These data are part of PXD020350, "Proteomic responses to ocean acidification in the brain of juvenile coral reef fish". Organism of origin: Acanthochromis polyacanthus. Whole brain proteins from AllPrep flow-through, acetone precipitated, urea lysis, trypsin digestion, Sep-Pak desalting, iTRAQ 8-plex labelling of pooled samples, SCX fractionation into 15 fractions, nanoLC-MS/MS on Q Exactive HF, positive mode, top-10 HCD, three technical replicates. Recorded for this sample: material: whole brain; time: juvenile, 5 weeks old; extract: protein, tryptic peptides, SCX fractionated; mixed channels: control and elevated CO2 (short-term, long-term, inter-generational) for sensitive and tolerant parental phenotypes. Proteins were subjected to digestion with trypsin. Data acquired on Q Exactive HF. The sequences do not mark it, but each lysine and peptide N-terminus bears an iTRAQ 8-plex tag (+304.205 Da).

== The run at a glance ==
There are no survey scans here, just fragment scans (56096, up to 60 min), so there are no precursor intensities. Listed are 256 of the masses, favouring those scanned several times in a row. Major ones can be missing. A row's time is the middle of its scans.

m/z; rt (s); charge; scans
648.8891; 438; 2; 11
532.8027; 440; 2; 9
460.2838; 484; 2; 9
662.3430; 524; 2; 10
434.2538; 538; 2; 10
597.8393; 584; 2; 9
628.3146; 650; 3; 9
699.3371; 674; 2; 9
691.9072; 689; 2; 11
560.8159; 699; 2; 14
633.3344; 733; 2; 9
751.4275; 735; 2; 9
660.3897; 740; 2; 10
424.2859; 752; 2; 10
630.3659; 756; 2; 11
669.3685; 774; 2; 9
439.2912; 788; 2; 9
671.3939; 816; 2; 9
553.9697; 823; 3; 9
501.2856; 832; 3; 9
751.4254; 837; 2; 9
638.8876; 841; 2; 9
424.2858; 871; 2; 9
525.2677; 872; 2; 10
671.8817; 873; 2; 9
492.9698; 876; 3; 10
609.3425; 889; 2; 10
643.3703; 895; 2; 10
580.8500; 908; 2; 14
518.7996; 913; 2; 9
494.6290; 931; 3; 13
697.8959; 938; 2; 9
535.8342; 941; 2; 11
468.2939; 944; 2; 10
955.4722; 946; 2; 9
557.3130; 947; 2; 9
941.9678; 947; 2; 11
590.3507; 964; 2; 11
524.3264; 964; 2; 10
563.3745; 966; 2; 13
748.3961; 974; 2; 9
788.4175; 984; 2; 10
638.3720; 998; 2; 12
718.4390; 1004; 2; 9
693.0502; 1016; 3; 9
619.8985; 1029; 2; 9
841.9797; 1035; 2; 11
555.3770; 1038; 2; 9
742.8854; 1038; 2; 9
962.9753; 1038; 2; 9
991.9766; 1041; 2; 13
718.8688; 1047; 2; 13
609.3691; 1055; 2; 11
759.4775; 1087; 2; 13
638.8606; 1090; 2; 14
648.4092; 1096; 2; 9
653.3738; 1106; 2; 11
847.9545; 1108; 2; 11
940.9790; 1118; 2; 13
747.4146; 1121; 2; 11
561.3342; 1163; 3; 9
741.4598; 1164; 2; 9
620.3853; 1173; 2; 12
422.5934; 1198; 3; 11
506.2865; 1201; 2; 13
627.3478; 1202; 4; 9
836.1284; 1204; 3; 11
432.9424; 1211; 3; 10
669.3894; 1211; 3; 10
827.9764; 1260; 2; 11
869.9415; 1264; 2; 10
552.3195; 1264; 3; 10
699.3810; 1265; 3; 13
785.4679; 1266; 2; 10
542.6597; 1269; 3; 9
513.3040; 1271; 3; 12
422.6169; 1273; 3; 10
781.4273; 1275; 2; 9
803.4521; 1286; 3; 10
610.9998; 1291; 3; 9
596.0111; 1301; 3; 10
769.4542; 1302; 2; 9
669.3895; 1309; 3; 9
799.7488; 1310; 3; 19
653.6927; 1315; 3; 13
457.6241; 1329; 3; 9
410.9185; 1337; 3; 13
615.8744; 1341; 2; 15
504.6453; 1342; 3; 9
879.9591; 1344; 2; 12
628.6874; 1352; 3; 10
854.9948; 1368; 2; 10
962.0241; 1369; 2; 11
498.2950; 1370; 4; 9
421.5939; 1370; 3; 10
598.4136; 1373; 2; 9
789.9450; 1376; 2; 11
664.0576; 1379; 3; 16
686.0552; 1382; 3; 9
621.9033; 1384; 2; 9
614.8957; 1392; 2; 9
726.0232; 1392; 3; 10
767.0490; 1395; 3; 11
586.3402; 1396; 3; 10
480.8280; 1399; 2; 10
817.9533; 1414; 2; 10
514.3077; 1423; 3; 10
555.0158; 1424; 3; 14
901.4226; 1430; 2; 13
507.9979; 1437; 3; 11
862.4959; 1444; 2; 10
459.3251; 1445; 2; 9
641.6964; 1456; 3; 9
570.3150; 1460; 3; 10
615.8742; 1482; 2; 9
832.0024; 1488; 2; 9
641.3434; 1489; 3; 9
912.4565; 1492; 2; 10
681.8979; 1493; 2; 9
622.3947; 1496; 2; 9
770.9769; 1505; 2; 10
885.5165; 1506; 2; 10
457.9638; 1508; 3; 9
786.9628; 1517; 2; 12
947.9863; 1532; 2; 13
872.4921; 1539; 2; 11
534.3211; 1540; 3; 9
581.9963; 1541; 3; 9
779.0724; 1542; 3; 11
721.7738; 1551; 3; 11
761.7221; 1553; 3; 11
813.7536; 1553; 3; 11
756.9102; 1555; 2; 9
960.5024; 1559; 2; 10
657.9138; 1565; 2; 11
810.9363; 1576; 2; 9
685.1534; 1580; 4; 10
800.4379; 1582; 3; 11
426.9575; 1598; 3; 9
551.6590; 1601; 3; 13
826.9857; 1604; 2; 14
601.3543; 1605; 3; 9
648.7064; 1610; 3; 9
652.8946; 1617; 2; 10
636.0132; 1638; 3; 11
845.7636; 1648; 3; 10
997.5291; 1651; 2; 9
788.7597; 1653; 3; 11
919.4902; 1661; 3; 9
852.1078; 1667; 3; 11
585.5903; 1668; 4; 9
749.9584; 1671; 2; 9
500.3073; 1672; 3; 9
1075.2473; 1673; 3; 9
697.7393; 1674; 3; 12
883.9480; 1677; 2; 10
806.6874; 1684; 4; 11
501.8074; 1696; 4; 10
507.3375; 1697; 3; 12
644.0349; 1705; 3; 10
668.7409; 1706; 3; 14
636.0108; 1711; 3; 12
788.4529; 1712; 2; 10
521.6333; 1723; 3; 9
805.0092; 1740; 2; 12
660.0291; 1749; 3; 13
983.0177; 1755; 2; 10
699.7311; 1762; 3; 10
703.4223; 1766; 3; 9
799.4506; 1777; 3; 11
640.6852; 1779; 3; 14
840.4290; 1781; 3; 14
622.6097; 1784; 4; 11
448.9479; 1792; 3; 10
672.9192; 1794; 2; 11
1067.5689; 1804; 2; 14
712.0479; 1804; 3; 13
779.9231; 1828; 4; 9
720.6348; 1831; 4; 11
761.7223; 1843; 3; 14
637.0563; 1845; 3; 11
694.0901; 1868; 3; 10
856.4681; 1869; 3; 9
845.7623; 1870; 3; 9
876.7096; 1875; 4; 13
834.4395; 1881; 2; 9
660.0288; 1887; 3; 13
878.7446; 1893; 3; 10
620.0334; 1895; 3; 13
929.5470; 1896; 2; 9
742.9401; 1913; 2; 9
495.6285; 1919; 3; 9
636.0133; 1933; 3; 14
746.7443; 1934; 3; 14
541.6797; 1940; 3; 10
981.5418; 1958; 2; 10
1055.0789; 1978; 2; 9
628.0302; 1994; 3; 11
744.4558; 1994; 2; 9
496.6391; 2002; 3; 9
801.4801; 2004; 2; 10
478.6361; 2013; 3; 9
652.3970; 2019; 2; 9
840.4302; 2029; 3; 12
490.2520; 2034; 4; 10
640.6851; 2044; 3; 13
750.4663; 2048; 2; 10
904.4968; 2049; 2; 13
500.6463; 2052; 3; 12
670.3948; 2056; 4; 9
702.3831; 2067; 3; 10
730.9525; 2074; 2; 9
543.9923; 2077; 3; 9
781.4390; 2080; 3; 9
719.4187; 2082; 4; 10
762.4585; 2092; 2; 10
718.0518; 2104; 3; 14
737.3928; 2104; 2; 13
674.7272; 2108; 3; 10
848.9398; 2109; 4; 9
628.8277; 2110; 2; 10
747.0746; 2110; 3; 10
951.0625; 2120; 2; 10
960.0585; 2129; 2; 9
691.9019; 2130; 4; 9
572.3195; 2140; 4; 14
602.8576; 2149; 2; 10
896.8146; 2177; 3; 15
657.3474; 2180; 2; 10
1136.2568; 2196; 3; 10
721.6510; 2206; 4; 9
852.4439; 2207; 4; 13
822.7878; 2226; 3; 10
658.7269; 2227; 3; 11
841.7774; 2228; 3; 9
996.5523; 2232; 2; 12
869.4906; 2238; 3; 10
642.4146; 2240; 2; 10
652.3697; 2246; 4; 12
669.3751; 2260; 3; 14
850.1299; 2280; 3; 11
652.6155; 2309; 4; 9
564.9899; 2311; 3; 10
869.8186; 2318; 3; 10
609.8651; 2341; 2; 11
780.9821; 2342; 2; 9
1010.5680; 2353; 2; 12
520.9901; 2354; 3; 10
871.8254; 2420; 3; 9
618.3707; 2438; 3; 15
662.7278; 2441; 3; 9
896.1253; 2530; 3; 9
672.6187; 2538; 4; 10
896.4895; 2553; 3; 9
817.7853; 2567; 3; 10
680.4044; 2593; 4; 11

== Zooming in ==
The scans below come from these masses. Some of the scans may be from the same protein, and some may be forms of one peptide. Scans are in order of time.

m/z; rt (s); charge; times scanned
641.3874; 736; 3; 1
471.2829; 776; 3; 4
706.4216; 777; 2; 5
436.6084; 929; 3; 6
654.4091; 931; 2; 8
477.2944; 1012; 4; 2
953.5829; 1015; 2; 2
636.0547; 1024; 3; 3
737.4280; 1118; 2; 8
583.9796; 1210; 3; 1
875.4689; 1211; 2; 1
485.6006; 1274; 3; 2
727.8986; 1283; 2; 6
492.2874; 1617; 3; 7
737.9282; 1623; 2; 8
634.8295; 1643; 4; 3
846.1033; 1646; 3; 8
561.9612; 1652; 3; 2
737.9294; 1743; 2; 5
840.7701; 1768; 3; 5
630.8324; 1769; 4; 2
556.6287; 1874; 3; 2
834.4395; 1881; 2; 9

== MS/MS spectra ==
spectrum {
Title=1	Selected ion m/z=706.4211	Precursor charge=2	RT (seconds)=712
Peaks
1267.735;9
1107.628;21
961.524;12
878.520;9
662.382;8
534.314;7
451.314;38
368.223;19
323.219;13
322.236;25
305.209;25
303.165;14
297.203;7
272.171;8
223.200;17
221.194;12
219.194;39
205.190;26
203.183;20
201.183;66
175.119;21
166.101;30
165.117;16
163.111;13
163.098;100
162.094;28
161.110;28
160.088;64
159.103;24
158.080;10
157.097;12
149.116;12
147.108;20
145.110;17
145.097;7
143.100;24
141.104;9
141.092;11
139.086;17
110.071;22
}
Hits:
1. TQGAALDK 90%
Interpreted peaks:
y1+: 451.314
y6+: 878.520
b2+: 534.314
b4+: 662.382
b7+: 961.524
cleaved tag: 305.209

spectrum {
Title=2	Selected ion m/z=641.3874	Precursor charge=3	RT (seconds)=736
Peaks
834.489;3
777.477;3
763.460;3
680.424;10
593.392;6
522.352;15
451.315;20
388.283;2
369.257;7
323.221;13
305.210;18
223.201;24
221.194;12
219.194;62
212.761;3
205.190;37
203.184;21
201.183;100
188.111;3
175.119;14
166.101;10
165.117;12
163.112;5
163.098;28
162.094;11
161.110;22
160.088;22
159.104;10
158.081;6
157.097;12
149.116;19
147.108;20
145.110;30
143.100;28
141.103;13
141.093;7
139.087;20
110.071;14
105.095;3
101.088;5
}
Hits:
1. KLSSAM(ox)SAAK 90%
Interpreted peaks:
y1+: 451.315
y2+: 522.352
y3+: 593.392
y4+: 680.424
b1++: 369.257
y5-CH4SO+: 763.460
y6-CH4SO+: 834.489
cleaved tag: 305.210

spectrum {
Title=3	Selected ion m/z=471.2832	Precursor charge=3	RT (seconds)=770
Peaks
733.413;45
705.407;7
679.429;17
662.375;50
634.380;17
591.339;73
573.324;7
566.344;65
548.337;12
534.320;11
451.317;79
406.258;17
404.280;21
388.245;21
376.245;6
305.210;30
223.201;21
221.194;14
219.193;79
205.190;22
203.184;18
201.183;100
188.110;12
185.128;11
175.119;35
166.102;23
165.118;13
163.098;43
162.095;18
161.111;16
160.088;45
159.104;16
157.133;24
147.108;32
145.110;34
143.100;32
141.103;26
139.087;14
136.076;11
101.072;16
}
Same neutral mass as scan 1, at another charge. Shared peaks include scan 1's b2+, b4+ and y1+.
Hits:
1. TQGAALDK 99%
Interpreted peaks:
y1+: 451.317
y2+: 566.344
y3+: 679.429
b1+: 406.258
b2+: 534.320
b3+: 591.339
b4+: 662.375
b5+: 733.413
y2-H2O+: 548.337
b3-H2O+: 573.324
a4+: 634.380
imm Q: 101.072
cleaved tag: 305.210

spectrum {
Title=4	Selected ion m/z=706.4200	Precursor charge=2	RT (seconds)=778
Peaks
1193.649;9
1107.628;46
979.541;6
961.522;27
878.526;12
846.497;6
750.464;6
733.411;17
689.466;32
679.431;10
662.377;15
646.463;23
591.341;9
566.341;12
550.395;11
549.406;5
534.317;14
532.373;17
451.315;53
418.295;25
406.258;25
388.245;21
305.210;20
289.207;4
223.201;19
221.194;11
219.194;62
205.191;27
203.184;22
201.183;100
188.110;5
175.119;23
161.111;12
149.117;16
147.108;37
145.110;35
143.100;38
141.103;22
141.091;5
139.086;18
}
The same precursor as scan 1. Recurring here: scan 1's b2+, b4+, b7+, y1+ and y6+.
Hits:
1. TQGAALDK 99%
Interpreted peaks:
y1+: 451.315
y2+: 566.341
y3+: 679.431
y4+: 750.464
y6+: 878.526
b1+: 406.258
b2+: 534.317
b3+: 591.341
b4+: 662.377
b5+: 733.411
b6+: 846.497
b7+: 961.522
cleaved tag: 305.210

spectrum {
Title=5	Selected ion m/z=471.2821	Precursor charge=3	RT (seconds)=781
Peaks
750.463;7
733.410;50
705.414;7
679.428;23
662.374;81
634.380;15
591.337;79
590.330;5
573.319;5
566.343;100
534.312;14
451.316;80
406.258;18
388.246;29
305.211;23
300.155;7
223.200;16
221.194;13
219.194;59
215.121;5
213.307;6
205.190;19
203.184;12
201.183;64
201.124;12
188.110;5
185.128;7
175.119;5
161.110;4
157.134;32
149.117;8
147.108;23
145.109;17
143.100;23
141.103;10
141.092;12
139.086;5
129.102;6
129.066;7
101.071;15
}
Same neutral mass as scan 4, at another charge and at about the same time. Shared peaks include scan 4's b2+, b3+, b4+, b5+, y1+, y2+, y3+ and y4+.
Hits:
1. TQGAALDK 99%
Interpreted peaks:
y1+: 451.316
y2+: 566.343
y3+: 679.428
y4+: 750.463
b1+: 406.258
b2+: 534.312
b3+: 591.337
b4+: 662.374
b5+: 733.410
a4+: 634.380
a5+: 705.414
int(GA): 129.066
int(AL-CO): 157.134
int(AL): 185.128
int(ALD): 300.155
imm Q: 101.071
cleaved tag: 305.211

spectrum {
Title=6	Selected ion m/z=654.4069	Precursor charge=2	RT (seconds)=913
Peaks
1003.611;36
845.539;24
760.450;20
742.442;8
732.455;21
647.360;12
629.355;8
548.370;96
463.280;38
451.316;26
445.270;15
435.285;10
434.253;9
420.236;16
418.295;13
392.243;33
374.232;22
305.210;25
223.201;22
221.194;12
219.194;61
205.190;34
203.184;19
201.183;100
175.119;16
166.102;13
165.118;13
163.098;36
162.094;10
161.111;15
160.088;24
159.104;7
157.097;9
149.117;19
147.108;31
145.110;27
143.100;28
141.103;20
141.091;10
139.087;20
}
Hits:
1. SAPSIPK 70%
2. SAPSLPK 30%
Mass alone cannot separate the I and L versions.
Interpreted peaks under the best match:
y1+: 451.316
y2+: 548.370
y5+: 845.539
b1+: 392.243
b2+: 463.280
b4+: 647.360
b5+: 760.450
b2-H2O+: 445.270
b4-H2O+: 629.355
b5-H2O+: 742.442
a2+: 435.285
a5+: 732.455
cleaved tag: 305.210

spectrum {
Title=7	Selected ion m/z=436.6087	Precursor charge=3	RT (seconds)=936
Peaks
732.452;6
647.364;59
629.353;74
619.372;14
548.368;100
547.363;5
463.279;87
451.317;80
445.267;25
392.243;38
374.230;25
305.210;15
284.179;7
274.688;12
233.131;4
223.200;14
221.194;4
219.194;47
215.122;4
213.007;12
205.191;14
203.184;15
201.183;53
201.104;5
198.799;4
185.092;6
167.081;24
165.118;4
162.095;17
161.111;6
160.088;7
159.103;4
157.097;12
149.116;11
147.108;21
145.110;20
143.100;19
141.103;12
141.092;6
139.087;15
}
Hits:
1. SAPSIPK 70%
2. SAPSLPK 30%
Mass alone cannot separate the I and L versions.
Interpreted peaks under the best match:
y1+: 451.317
y2+: 548.368
y2++: 274.688
b1+: 392.243
b2+: 463.279
b4+: 647.364
b2-H2O+: 445.267
b4-H2O+: 629.353
a4+: 619.372
int(PS-CO): 157.097
int(PS-H2O): 167.081
int(PS): 185.092
cleaved tag: 305.210

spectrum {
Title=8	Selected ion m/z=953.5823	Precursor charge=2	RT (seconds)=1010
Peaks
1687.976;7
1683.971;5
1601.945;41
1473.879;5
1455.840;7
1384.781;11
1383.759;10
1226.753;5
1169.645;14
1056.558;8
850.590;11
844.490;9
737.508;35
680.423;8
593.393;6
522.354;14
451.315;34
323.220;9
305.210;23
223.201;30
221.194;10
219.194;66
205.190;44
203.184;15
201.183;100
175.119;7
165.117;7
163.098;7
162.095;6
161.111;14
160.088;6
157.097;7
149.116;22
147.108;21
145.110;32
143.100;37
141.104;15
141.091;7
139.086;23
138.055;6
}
Relative to scan 2, the neutral mass is about 15.99 Da lighter. Shared peaks include scan 2's y1+, y2+, y3+ and y4+.
Hits:
1. KLSSAMSAAK 99%
Interpreted peaks:
y1+: 451.315
y2+: 522.354
y3+: 593.393
y4+: 680.423
y8+: 1056.558
y9+: 1169.645
b1+: 737.508
b2+: 850.590
b6+: 1226.753
b8+: 1384.781
b9+: 1455.840
cleaved tag: 305.210

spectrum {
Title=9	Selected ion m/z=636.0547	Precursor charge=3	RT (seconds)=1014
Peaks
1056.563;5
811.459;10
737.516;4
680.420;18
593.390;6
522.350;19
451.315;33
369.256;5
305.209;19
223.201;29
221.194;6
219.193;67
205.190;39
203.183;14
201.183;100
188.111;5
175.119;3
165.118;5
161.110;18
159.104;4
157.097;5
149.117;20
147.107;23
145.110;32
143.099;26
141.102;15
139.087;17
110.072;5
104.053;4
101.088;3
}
The same neutral mass as scan 8, in a different charge state and at about the same time. Shared peaks include that scan's b1+, y1+, y2+, y3+, y4+ and y8+.
Hits:
1. KLSSAMSAAK 99%
Interpreted peaks:
y1+: 451.315
y2+: 522.350
y3+: 593.390
y4+: 680.420
y5+: 811.459
y8+: 1056.563
b1+: 737.516
b1++: 369.256
imm M: 104.053
cleaved tag: 305.209

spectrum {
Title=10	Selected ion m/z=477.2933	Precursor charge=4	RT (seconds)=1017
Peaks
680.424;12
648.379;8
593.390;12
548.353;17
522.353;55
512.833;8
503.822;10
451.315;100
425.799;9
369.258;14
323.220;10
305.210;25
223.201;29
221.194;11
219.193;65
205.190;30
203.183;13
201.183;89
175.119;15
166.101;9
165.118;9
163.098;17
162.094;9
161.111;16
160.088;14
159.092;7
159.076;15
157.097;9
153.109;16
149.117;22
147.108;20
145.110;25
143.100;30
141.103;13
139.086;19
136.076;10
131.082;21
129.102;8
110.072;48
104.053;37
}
The same neutral mass as scan 9, at another charge and at about the same time. Recurring here: that scan's b1++, y1+, y2+, y3+ and y4+.
Hits:
1. KLSSAMSAAK 99%
Interpreted peaks:
y1+: 451.315
y2+: 522.353
y3+: 593.390
y4+: 680.424
b1++: 369.258
b2++: 425.799
b4++: 512.833
b5++: 548.353
b4-H2O++: 503.822
b7-H2O++: 648.379
imm M: 104.053
cleaved tag: 305.210

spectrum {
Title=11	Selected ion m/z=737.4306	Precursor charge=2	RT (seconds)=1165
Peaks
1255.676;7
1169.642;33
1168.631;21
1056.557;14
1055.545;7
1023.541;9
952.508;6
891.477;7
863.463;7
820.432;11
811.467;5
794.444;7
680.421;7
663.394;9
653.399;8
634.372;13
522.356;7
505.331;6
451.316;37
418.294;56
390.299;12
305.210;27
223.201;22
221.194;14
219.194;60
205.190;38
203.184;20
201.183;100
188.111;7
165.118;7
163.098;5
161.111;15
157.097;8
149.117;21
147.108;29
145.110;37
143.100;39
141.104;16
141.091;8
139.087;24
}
Relative to scan 9, the neutral mass is about 432.30 Da lighter. Shared peaks include scan 9's y1+, y2+, y4+, y5+ and y8+.
Hits:
1. LSSAMSAAK 99%
Interpreted peaks:
y1+: 451.316
y2+: 522.356
y4+: 680.421
y5+: 811.467
y8+: 1056.557
b1+: 418.294
b2+: 505.331
b4+: 663.394
b5+: 794.444
b7+: 952.508
b8+: 1023.541
b6-H2O+: 863.463
a1+: 390.299
cleaved tag: 305.210

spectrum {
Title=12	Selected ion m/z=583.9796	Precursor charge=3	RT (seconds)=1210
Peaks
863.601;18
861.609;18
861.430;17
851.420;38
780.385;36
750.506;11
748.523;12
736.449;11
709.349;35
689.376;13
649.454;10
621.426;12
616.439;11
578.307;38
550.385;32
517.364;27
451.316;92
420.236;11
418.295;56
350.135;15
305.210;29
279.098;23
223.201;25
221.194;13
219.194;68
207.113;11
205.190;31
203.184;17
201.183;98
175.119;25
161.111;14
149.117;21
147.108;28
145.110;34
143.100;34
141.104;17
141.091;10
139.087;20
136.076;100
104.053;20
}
Hits:
1. GSEMAAYDAVK 99%
Interpreted peaks:
y1+: 451.316
y2+: 550.385
y3+: 621.426
y4+: 736.449
b3+: 578.307
b4+: 709.349
b5+: 780.385
b6+: 851.420
int(AYD): 350.135
imm M: 104.053
imm Y: 136.076
cleaved tag: 305.210

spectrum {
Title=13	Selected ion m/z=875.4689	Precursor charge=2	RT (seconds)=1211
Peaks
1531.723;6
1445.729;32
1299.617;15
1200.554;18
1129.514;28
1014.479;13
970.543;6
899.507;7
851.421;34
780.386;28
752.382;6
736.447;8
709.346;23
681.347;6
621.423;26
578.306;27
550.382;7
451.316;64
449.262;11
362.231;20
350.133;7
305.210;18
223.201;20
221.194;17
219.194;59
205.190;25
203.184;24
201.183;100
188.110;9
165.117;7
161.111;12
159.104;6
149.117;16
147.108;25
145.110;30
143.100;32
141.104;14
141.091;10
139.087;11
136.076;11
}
The same neutral mass as scan 12, at another charge and at about the same time. Recurring here: scan 12's b3+, b4+, b5+, b6+, y1+, y2+, y3+ and y4+.
Hits:
1. GSEMAAYDAVK 99%
Interpreted peaks:
y1+: 451.316
y2+: 550.382
y3+: 621.423
y4+: 736.447
y5+: 899.507
y6+: 970.543
b1+: 362.231
b2+: 449.262
b3+: 578.306
b4+: 709.346
b5+: 780.386
b6+: 851.421
b7+: 1014.479
b8+: 1129.514
b9+: 1200.554
b10+: 1299.617
a4+: 681.347
a5+: 752.382
int(AYD): 350.133
imm Y: 136.076
cleaved tag: 305.210

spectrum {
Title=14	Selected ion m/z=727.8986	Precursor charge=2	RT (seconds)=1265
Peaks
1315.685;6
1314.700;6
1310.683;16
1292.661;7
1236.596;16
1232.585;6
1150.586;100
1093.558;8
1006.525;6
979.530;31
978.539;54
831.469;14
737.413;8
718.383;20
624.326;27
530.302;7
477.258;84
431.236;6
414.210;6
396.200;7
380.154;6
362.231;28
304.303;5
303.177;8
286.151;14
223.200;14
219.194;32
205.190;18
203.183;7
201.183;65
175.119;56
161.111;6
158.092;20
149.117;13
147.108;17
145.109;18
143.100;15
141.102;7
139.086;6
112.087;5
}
Hits:
1. GDFISTVQQR 99%
Interpreted peaks:
y1+: 175.119
y2+: 303.177
y3+: 431.236
y4+: 530.302
y6+: 718.383
y7+: 831.469
y8+: 978.539
y9+: 1093.558
b1+: 362.231
b2+: 477.258
b3+: 624.326
b4+: 737.413
y1-NH3+: 158.092
y2-NH3+: 286.151
y3-NH3+: 414.210
imm R-NH3: 112.087

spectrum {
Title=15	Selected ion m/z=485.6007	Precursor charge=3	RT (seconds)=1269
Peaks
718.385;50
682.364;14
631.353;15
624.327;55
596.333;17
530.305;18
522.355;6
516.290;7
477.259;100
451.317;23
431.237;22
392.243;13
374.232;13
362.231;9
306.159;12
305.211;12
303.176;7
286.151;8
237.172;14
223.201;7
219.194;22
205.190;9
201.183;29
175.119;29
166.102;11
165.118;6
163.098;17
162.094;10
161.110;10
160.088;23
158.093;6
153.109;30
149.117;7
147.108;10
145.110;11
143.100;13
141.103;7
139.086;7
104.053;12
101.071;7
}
The same neutral mass as scan 14, in a different charge state and at about the same time. Recurring here: that scan's b1+, b2+, b3+, y1+, y2+, y3+, y4+ and y6+.
Hits:
1. GDFISTVQQR 99%
Interpreted peaks:
y1+: 175.119
y2+: 303.176
y3+: 431.237
y4+: 530.305
y5+: 631.353
y6+: 718.385
b1+: 362.231
b2+: 477.259
b3+: 624.327
y1-NH3+: 158.093
y2-NH3+: 286.151
a3+: 596.333
imm Q: 101.071
cleaved tag: 305.211

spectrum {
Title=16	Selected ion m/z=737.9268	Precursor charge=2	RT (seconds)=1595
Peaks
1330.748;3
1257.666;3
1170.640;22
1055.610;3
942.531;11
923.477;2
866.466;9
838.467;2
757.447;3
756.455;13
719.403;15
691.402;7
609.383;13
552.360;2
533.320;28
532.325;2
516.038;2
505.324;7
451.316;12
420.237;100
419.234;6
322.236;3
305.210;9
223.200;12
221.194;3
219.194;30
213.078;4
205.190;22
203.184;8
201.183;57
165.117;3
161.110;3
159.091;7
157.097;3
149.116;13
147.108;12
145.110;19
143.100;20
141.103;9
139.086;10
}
Hits:
1. DIWFGTK 99%
Interpreted peaks:
y1+: 451.316
y2+: 552.360
y3+: 609.383
y4+: 756.455
y5+: 942.531
y6+: 1055.610
b1+: 420.237
b2+: 533.320
b3+: 719.403
b4+: 866.466
b5+: 923.477
a2+: 505.324
a3+: 691.402
a4+: 838.467
imm W: 159.091
cleaved tag: 305.210

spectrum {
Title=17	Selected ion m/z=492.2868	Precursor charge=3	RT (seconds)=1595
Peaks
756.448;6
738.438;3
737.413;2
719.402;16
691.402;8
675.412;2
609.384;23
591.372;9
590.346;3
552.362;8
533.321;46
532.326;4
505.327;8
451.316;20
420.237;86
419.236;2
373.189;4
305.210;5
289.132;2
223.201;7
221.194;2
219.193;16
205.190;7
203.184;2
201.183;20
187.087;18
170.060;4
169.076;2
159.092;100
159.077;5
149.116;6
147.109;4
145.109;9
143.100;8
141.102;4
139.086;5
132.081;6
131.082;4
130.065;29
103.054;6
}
Same neutral mass as scan 16, at another charge and at about the same time. Recurring here: scan 16's b1+, b2+, b3+, y1+, y2+, y3+ and y4+.
Hits:
1. DIWFGTK 99%
Interpreted peaks:
y1+: 451.316
y2+: 552.362
y3+: 609.384
y4+: 756.448
b1+: 420.237
b2+: 533.321
b3+: 719.402
y3-H2O+: 591.372
y4-H2O+: 738.438
a2+: 505.327
a3+: 691.402
int(GT-CO): 131.082
int(GT): 159.077
imm W: 159.092
cleaved tag: 305.210

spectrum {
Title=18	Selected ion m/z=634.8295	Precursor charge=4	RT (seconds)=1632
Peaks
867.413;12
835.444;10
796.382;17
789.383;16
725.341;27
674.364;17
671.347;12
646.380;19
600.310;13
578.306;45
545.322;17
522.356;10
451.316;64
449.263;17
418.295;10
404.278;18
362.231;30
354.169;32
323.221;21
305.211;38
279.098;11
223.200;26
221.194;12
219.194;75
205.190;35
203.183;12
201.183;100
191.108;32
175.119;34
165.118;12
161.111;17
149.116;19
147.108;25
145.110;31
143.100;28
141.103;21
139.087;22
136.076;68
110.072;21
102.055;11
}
Against scan 13, the neutral mass is about 786.37 Da heavier. Shared peaks include that scan's b1+, b2+ and b3+.
Hits:
1. GSEM(ox)AAYDAVKDEAWLR 99%
Interpreted peaks:
y1+: 175.119
y4+: 545.322
y5+: 674.364
y6+: 789.383
y11++: 835.444
b1+: 362.231
b2+: 449.263
b3+: 578.306
b4+: 725.341
b5+: 796.382
b6+: 867.413
imm E: 102.055
imm Y: 136.076
cleaved tag: 305.211

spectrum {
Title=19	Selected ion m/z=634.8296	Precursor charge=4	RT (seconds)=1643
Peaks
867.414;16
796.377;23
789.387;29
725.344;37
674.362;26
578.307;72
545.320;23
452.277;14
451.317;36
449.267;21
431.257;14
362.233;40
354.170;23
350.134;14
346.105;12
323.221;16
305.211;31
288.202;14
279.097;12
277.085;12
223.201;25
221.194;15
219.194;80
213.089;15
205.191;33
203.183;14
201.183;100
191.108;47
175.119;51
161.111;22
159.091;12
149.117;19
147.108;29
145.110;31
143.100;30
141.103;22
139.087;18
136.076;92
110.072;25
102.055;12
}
The same precursor as scan 18 and at about the same time. Recurring here: that scan's b3+, b4+, b5+, b6+, y1+, y4+, y5+ and y6+.
Hits:
1. GSEM(ox)AAYDAVKDEAWLR 99%
Interpreted peaks:
y1+: 175.119
y2+: 288.202
y4+: 545.320
y5+: 674.362
y6+: 789.387
b1+: 362.233
b2+: 449.267
b3+: 578.307
b4+: 725.344
b5+: 796.377
b6+: 867.414
b2-H2O+: 431.257
int(AYD): 350.134
imm E: 102.055
imm Y: 136.076
imm W: 159.091
cleaved tag: 305.211

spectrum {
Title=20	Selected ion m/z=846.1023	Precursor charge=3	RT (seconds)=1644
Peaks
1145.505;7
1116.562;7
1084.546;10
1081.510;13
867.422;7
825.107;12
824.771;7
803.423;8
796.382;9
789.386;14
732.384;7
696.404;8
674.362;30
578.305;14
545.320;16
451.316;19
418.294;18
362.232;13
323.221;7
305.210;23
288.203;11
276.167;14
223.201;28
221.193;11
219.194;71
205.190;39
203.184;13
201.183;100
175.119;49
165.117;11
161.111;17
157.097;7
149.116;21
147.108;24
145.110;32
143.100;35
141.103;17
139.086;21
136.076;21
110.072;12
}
The same neutral mass as scan 18, in a different charge state and at about the same time. Shared peaks include scan 18's b1+, b3+, b5+, b6+, y1+, y4+, y5+ and y6+.
Hits:
1. GSEM(ox)AAYDAVKDEAWLR 99%
Interpreted peaks:
y1+: 175.119
y2+: 288.203
y4+: 545.320
y5+: 674.362
y6+: 789.386
y9++: 696.404
b1+: 362.232
b3+: 578.305
b5+: 796.382
b6+: 867.422
b8+: 1145.505
b5-CH4SO+: 732.384
b6-CH4SO+: 803.423
b8-CH4SO+: 1081.510
b15-NH3++: 1116.562
parent-CH4SO+++: 824.771
imm Y: 136.076
cleaved tag: 305.210
parent-CH4SO+++ isotope: 825.107

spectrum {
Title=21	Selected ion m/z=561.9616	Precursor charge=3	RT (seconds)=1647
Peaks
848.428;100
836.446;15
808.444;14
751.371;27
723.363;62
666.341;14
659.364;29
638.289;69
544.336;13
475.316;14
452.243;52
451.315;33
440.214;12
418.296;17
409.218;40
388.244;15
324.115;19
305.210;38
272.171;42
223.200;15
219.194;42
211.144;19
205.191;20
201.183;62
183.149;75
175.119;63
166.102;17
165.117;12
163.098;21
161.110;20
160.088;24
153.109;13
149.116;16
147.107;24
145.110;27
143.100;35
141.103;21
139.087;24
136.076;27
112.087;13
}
Hits:
1. M(ox)VDGLPINDFSR 99%
Interpreted peaks:
y1+: 175.119
y3+: 409.218
y5+: 638.289
y6+: 751.371
y7+: 848.428
b1+: 452.243
b3+: 666.341
b4+: 723.363
b5+: 836.446
b4-CH4SO+: 659.364
int(PIND): 440.214
imm R-NH3: 112.087
cleaved tag: 305.210

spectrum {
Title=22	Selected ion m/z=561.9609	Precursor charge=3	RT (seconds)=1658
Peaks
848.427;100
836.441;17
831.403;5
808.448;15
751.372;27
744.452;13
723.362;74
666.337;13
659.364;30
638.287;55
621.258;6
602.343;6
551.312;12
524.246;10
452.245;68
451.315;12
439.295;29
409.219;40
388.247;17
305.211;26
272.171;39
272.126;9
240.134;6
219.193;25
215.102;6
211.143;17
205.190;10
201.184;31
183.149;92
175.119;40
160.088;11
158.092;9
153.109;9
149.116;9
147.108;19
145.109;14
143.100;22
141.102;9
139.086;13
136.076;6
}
The same precursor as scan 21 and at about the same time. The peaks in common include scan 21's b3+, b4+, b5+, y1+, y3+, y5+, y6+ and y7+.
Hits:
1. M(ox)VDGLPINDFSR 99%
Interpreted peaks:
y1+: 175.119
y3+: 409.219
y4+: 524.246
y5+: 638.287
y6+: 751.372
y7+: 848.427
b1+: 452.245
b2+: 551.312
b3+: 666.337
b4+: 723.362
b5+: 836.441
y1-NH3+: 158.092
y5-NH3+: 621.258
y7-NH3+: 831.403
b3-CH4SO+: 602.343
b4-CH4SO+: 659.364
a5+: 808.448
int(LP-CO): 183.149
int(LP): 211.143
int(VD): 215.102
int(VDG): 272.126
cleaved tag: 305.211

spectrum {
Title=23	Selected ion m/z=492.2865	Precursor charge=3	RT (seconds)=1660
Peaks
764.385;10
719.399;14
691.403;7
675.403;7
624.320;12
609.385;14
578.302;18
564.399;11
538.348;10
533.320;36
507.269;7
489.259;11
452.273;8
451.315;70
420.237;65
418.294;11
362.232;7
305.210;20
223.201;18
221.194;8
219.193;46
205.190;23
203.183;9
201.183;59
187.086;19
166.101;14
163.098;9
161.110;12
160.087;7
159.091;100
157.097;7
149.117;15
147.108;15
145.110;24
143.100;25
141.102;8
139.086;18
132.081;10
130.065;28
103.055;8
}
Same precursor as scan 17. The peaks in common include that scan's b1+, b2+, b3+, y1+ and y3+.
Hits:
1. DIWFGTK 98%
Interpreted peaks:
y1+: 451.315
y3+: 609.385
b1+: 420.237
b2+: 533.320
b3+: 719.399
a3+: 691.403
imm W: 159.091
cleaved tag: 305.210

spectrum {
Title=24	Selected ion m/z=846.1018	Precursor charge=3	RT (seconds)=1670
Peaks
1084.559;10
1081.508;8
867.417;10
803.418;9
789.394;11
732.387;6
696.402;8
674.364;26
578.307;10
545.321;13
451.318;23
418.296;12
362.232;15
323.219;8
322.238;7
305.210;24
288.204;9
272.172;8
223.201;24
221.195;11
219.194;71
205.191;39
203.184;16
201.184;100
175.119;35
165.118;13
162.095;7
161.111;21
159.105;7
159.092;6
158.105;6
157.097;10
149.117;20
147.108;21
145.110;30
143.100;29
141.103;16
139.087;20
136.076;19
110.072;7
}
The same precursor as scan 20 and at about the same time. Shared peaks include that scan's b3+, b6+, y1+, y2+, y4+, y5+, y6+ and y9++.
Hits:
1. GSEM(ox)AAYDAVKDEAWLR 99%
Interpreted peaks:
y1+: 175.119
y2+: 288.204
y4+: 545.321
y5+: 674.364
y6+: 789.394
y9++: 696.402
b1+: 362.232
b3+: 578.307
b6+: 867.417
b5-CH4SO+: 732.387
b6-CH4SO+: 803.418
b8-CH4SO+: 1081.508
imm Y: 136.076
imm W: 159.092

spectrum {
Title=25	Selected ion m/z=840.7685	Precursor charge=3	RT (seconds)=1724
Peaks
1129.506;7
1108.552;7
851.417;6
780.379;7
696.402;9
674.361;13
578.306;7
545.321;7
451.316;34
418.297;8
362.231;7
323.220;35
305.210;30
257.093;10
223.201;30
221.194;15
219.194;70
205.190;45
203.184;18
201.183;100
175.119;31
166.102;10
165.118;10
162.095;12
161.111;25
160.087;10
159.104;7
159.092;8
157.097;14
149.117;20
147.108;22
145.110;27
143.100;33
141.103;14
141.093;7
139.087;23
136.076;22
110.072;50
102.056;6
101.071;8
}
Against scan 24, this peptide measures about 16.00 Da lighter. Shared peaks include that scan's b1+, b3+, y1+, y4+, y5+ and y9++. Shifted by that mass: scan 24's b6+ to 851.417.
Hits:
1. GSEMAAYDAVKDEAWLR 99%
Interpreted peaks:
y1+: 175.119
y4+: 545.321
y5+: 674.361
y9++: 696.402
b1+: 362.231
b3+: 578.306
b5+: 780.379
b6+: 851.417
b8+: 1129.506
b15-NH3++: 1108.552
imm E: 102.056
imm Y: 136.076
imm W: 159.092
cleaved tag: 305.210

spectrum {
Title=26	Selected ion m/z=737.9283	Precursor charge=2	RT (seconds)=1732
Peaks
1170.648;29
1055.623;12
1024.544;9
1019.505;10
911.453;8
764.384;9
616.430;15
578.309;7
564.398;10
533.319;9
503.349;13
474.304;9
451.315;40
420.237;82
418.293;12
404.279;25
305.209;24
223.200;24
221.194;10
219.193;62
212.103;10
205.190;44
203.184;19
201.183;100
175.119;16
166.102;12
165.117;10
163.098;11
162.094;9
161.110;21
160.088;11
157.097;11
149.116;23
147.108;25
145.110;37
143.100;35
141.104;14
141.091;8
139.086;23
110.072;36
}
Hits:
1. DIWFGTK 45%
Interpreted peaks:
y1+: 451.315
b1+: 420.237
b2+: 533.319
cleaved tag: 305.209

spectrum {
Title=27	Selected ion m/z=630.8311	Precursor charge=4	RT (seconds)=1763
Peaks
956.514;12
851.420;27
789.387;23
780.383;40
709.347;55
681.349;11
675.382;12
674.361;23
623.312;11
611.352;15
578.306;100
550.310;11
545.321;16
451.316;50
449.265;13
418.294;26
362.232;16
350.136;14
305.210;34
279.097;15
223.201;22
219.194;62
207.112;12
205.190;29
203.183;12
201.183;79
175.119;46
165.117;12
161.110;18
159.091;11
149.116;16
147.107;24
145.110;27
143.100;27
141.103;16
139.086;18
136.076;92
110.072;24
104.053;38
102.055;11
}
The same neutral mass as scan 25, at another charge. Shared peaks include that scan's b1+, b3+, b5+, b6+, y1+, y4+ and y5+.
Hits:
1. GSEMAAYDAVKDEAWLR 99%
Interpreted peaks:
y1+: 175.119
y4+: 545.321
y5+: 674.361
y6+: 789.387
y7++: 611.352
b1+: 362.232
b2+: 449.265
b3+: 578.306
b4+: 709.347
b5+: 780.383
b6+: 851.420
a3+: 550.310
a4+: 681.349
int(YD): 279.097
int(AYD): 350.136
imm E: 102.055
imm M: 104.053
imm Y: 136.076
imm W: 159.091
cleaved tag: 305.210

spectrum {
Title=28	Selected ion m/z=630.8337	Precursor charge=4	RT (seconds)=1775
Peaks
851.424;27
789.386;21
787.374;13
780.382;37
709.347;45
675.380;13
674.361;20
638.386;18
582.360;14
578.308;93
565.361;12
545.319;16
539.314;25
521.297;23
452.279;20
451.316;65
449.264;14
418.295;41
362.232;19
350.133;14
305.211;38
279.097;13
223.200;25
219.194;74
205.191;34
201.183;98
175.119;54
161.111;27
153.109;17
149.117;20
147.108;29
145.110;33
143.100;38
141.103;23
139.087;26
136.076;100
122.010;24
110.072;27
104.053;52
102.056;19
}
Same precursor as scan 27 and at about the same time. Recurring here: scan 27's b3+, b4+, b5+, b6+, y1+, y4+, y5+ and y6+.
Hits:
1. GSEMAAYDAVKDEAWLR 90%
Interpreted peaks:
y1+: 175.119
y4+: 545.319
y5+: 674.361
y6+: 789.386
b1+: 362.232
b2+: 449.264
b3+: 578.308
b4+: 709.347
b5+: 780.382
b6+: 851.424
int(AYD): 350.133
imm E: 102.056
imm M: 104.053
imm Y: 136.076
cleaved tag: 305.211

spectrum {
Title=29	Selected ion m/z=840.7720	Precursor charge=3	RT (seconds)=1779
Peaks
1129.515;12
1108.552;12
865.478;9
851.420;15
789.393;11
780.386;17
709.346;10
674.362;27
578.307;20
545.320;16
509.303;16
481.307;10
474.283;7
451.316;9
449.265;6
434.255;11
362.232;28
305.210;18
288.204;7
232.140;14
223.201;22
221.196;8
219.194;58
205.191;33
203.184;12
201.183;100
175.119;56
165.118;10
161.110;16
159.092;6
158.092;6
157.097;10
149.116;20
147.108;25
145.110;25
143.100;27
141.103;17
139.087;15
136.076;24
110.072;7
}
Same neutral mass as scan 27, in a different charge state and at about the same time. Shared peaks include that scan's b3+, b4+, b5+, b6+, y1+, y4+, y5+ and y6+.
Hits:
1. GSEMAAYDAVKDEAWLR 99%
Interpreted peaks:
y1+: 175.119
y2+: 288.204
y3+: 474.283
y4+: 545.320
y5+: 674.362
y6+: 789.393
b1+: 362.232
b2+: 449.265
b3+: 578.307
b4+: 709.346
b5+: 780.386
b6+: 851.420
b8+: 1129.515
y1-NH3+: 158.092
b15-NH3++: 1108.552
imm Y: 136.076
imm W: 159.092
cleaved tag: 305.210

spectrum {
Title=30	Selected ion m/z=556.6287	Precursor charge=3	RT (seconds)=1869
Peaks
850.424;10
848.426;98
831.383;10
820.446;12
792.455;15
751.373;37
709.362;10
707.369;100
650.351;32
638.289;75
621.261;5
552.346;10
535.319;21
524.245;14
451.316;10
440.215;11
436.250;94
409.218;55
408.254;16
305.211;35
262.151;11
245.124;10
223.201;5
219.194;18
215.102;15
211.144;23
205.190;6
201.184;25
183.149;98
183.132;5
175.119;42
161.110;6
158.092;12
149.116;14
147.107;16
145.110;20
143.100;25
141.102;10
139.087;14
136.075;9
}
Relative to scan 22, the neutral mass is about 16.00 Da lighter. The peaks in common include that scan's y1+, y3+, y4+, y5+, y6+ and y7+. Shifted by that mass: scan 22's b1+ to 436.250, b2+ to 535.319, b3+ to 650.351, b4+ to 707.369, b5+ to 820.446.
Hits:
1. MVDGLPINDFSR 99%
Interpreted peaks:
y1+: 175.119
y2+: 262.151
y3+: 409.218
y4+: 524.245
y5+: 638.289
y6+: 751.373
y7+: 848.426
b1+: 436.250
b2+: 535.319
b3+: 650.351
b4+: 707.369
b5+: 820.446
y1-NH3+: 158.092
y2-NH3+: 245.124
y5-NH3+: 621.261
a1+: 408.254
a5+: 792.455
int(LP-CO): 183.149
int(LP): 211.144
int(VD): 215.102
int(PIND): 440.215
cleaved tag: 305.211

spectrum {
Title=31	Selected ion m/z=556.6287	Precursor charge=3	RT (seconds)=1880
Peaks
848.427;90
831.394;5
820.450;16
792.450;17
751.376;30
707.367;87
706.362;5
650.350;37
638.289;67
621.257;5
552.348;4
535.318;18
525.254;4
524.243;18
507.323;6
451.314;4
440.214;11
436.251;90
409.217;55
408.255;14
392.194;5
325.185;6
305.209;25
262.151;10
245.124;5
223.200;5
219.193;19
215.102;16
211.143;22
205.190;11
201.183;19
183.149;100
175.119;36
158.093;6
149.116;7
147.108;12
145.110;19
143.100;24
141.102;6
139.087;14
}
The same precursor as scan 30 and at about the same time. Recurring here: scan 30's b5+, y1+, y2+, y3+, y4+, y5+, y6+ and y7+.
Hits:
1. MVDGLPINDFSR 99%
Interpreted peaks:
y1+: 175.119
y2+: 262.151
y3+: 409.217
y4+: 524.243
y5+: 638.289
y6+: 751.376
y7+: 848.427
b1+: 436.251
b2+: 535.318
b3+: 650.350
b4+: 707.367
b5+: 820.450
y1-NH3+: 158.093
y2-NH3+: 245.124
y3-NH3+: 392.194
y5-NH3+: 621.257
y7-NH3+: 831.394
a1+: 408.255
a2+: 507.323
int(LP-CO): 183.149
int(LP): 211.143
int(VD): 215.102
int(PIN): 325.185
int(PIND): 440.214
cleaved tag: 305.209

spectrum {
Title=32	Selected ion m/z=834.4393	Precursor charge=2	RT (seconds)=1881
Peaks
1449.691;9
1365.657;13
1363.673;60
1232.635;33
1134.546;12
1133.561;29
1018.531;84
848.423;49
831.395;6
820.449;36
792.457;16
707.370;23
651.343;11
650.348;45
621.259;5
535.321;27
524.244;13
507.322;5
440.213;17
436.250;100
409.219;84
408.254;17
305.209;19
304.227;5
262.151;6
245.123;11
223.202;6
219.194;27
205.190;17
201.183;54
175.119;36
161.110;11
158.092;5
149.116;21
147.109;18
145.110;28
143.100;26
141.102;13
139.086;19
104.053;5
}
Same neutral mass as scan 30, at another charge and at about the same time. The peaks in common include scan 30's b3+, b4+, b5+, y1+, y2+, y3+, y4+ and y7+.
Hits:
1. MVDGLPINDFSR 99%
Interpreted peaks:
y1+: 175.119
y2+: 262.151
y3+: 409.219
y4+: 524.244
y7+: 848.423
y9+: 1018.531
y10+: 1133.561
y11+: 1232.635
b1+: 436.250
b2+: 535.321
b3+: 650.348
b4+: 707.370
b5+: 820.449
y1-NH3+: 158.092
y2-NH3+: 245.123
y5-NH3+: 621.259
y7-NH3+: 831.395
a1+: 408.254
a2+: 507.322
a5+: 792.457
int(PIND): 440.213
imm M: 104.053

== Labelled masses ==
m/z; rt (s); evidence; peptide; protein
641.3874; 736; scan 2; KLSSAM(ox)SAAK; Malate dehydrogenase (A0A3Q1GRH1)
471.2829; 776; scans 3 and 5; TQGAALDK; Malate dehydrogenase (A0A3Q1GRH1)
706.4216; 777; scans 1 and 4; TQGAALDK; Malate dehydrogenase (A0A3Q1GRH1)
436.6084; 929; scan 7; SAPSIPK (I or L uncertain); Malate dehydrogenase (A0A3Q1GRH1)
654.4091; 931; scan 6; SAPSIPK (I or L uncertain); Malate dehydrogenase (A0A3Q1GRH1)
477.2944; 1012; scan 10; KLSSAMSAAK; Malate dehydrogenase (A0A3Q1GRH1)
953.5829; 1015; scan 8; KLSSAMSAAK; Malate dehydrogenase (A0A3Q1GRH1)
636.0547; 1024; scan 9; KLSSAMSAAK; Malate dehydrogenase (A0A3Q1GRH1)
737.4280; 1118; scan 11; LSSAMSAAK; Malate dehydrogenase (A0A3Q1GRH1)
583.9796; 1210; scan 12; GSEMAAYDAVK; Malate dehydrogenase (A0A3Q1GRH1)
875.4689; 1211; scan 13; GSEMAAYDAVK; Malate dehydrogenase (A0A3Q1GRH1)
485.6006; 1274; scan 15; GDFISTVQQR; Malate dehydrogenase (A0A3Q1GRH1)
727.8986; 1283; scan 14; GDFISTVQQR; Malate dehydrogenase (A0A3Q1GRH1)
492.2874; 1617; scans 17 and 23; DIWFGTK; Malate dehydrogenase (A0A3Q1GRH1)
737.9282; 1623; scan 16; DIWFGTK; Malate dehydrogenase (A0A3Q1GRH1)
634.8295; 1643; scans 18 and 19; GSEM(ox)AAYDAVKDEAWLR; Malate dehydrogenase (A0A3Q1GRH1)
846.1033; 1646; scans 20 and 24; GSEM(ox)AAYDAVKDEAWLR; Malate dehydrogenase (A0A3Q1GRH1)
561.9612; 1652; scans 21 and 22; M(ox)VDGLPINDFSR; Malate dehydrogenase (A0A3Q1GRH1)
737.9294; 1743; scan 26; DIWFGTK (only a guess); Malate dehydrogenase (A0A3Q1GRH1), if the peptide is right
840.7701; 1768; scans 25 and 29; GSEMAAYDAVKDEAWLR; Malate dehydrogenase (A0A3Q1GRH1)
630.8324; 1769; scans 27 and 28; GSEMAAYDAVKDEAWLR; Malate dehydrogenase (A0A3Q1GRH1)
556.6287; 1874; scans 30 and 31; MVDGLPINDFSR; Malate dehydrogenase (A0A3Q1GRH1)
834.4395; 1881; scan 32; MVDGLPINDFSR; Malate dehydrogenase (A0A3Q1GRH1)

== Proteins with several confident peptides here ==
- Scans 1, 2, 3, 4, 5, 6, 7, 8, 9, 10, 11, 12, 13, 14, 15, 16, 17, 18, 19, 20, 21, 22, 23, 24, 25, 27, 28, 29, 30, 31 and 32: 9 peptides of Malate dehydrogenase (A0A3Q1GRH1). These scans cover residues 128-135, 160-166, 221-247, 256-265, 273-279 and 316-327 of its 350 residues. Scan 26 may belong here too.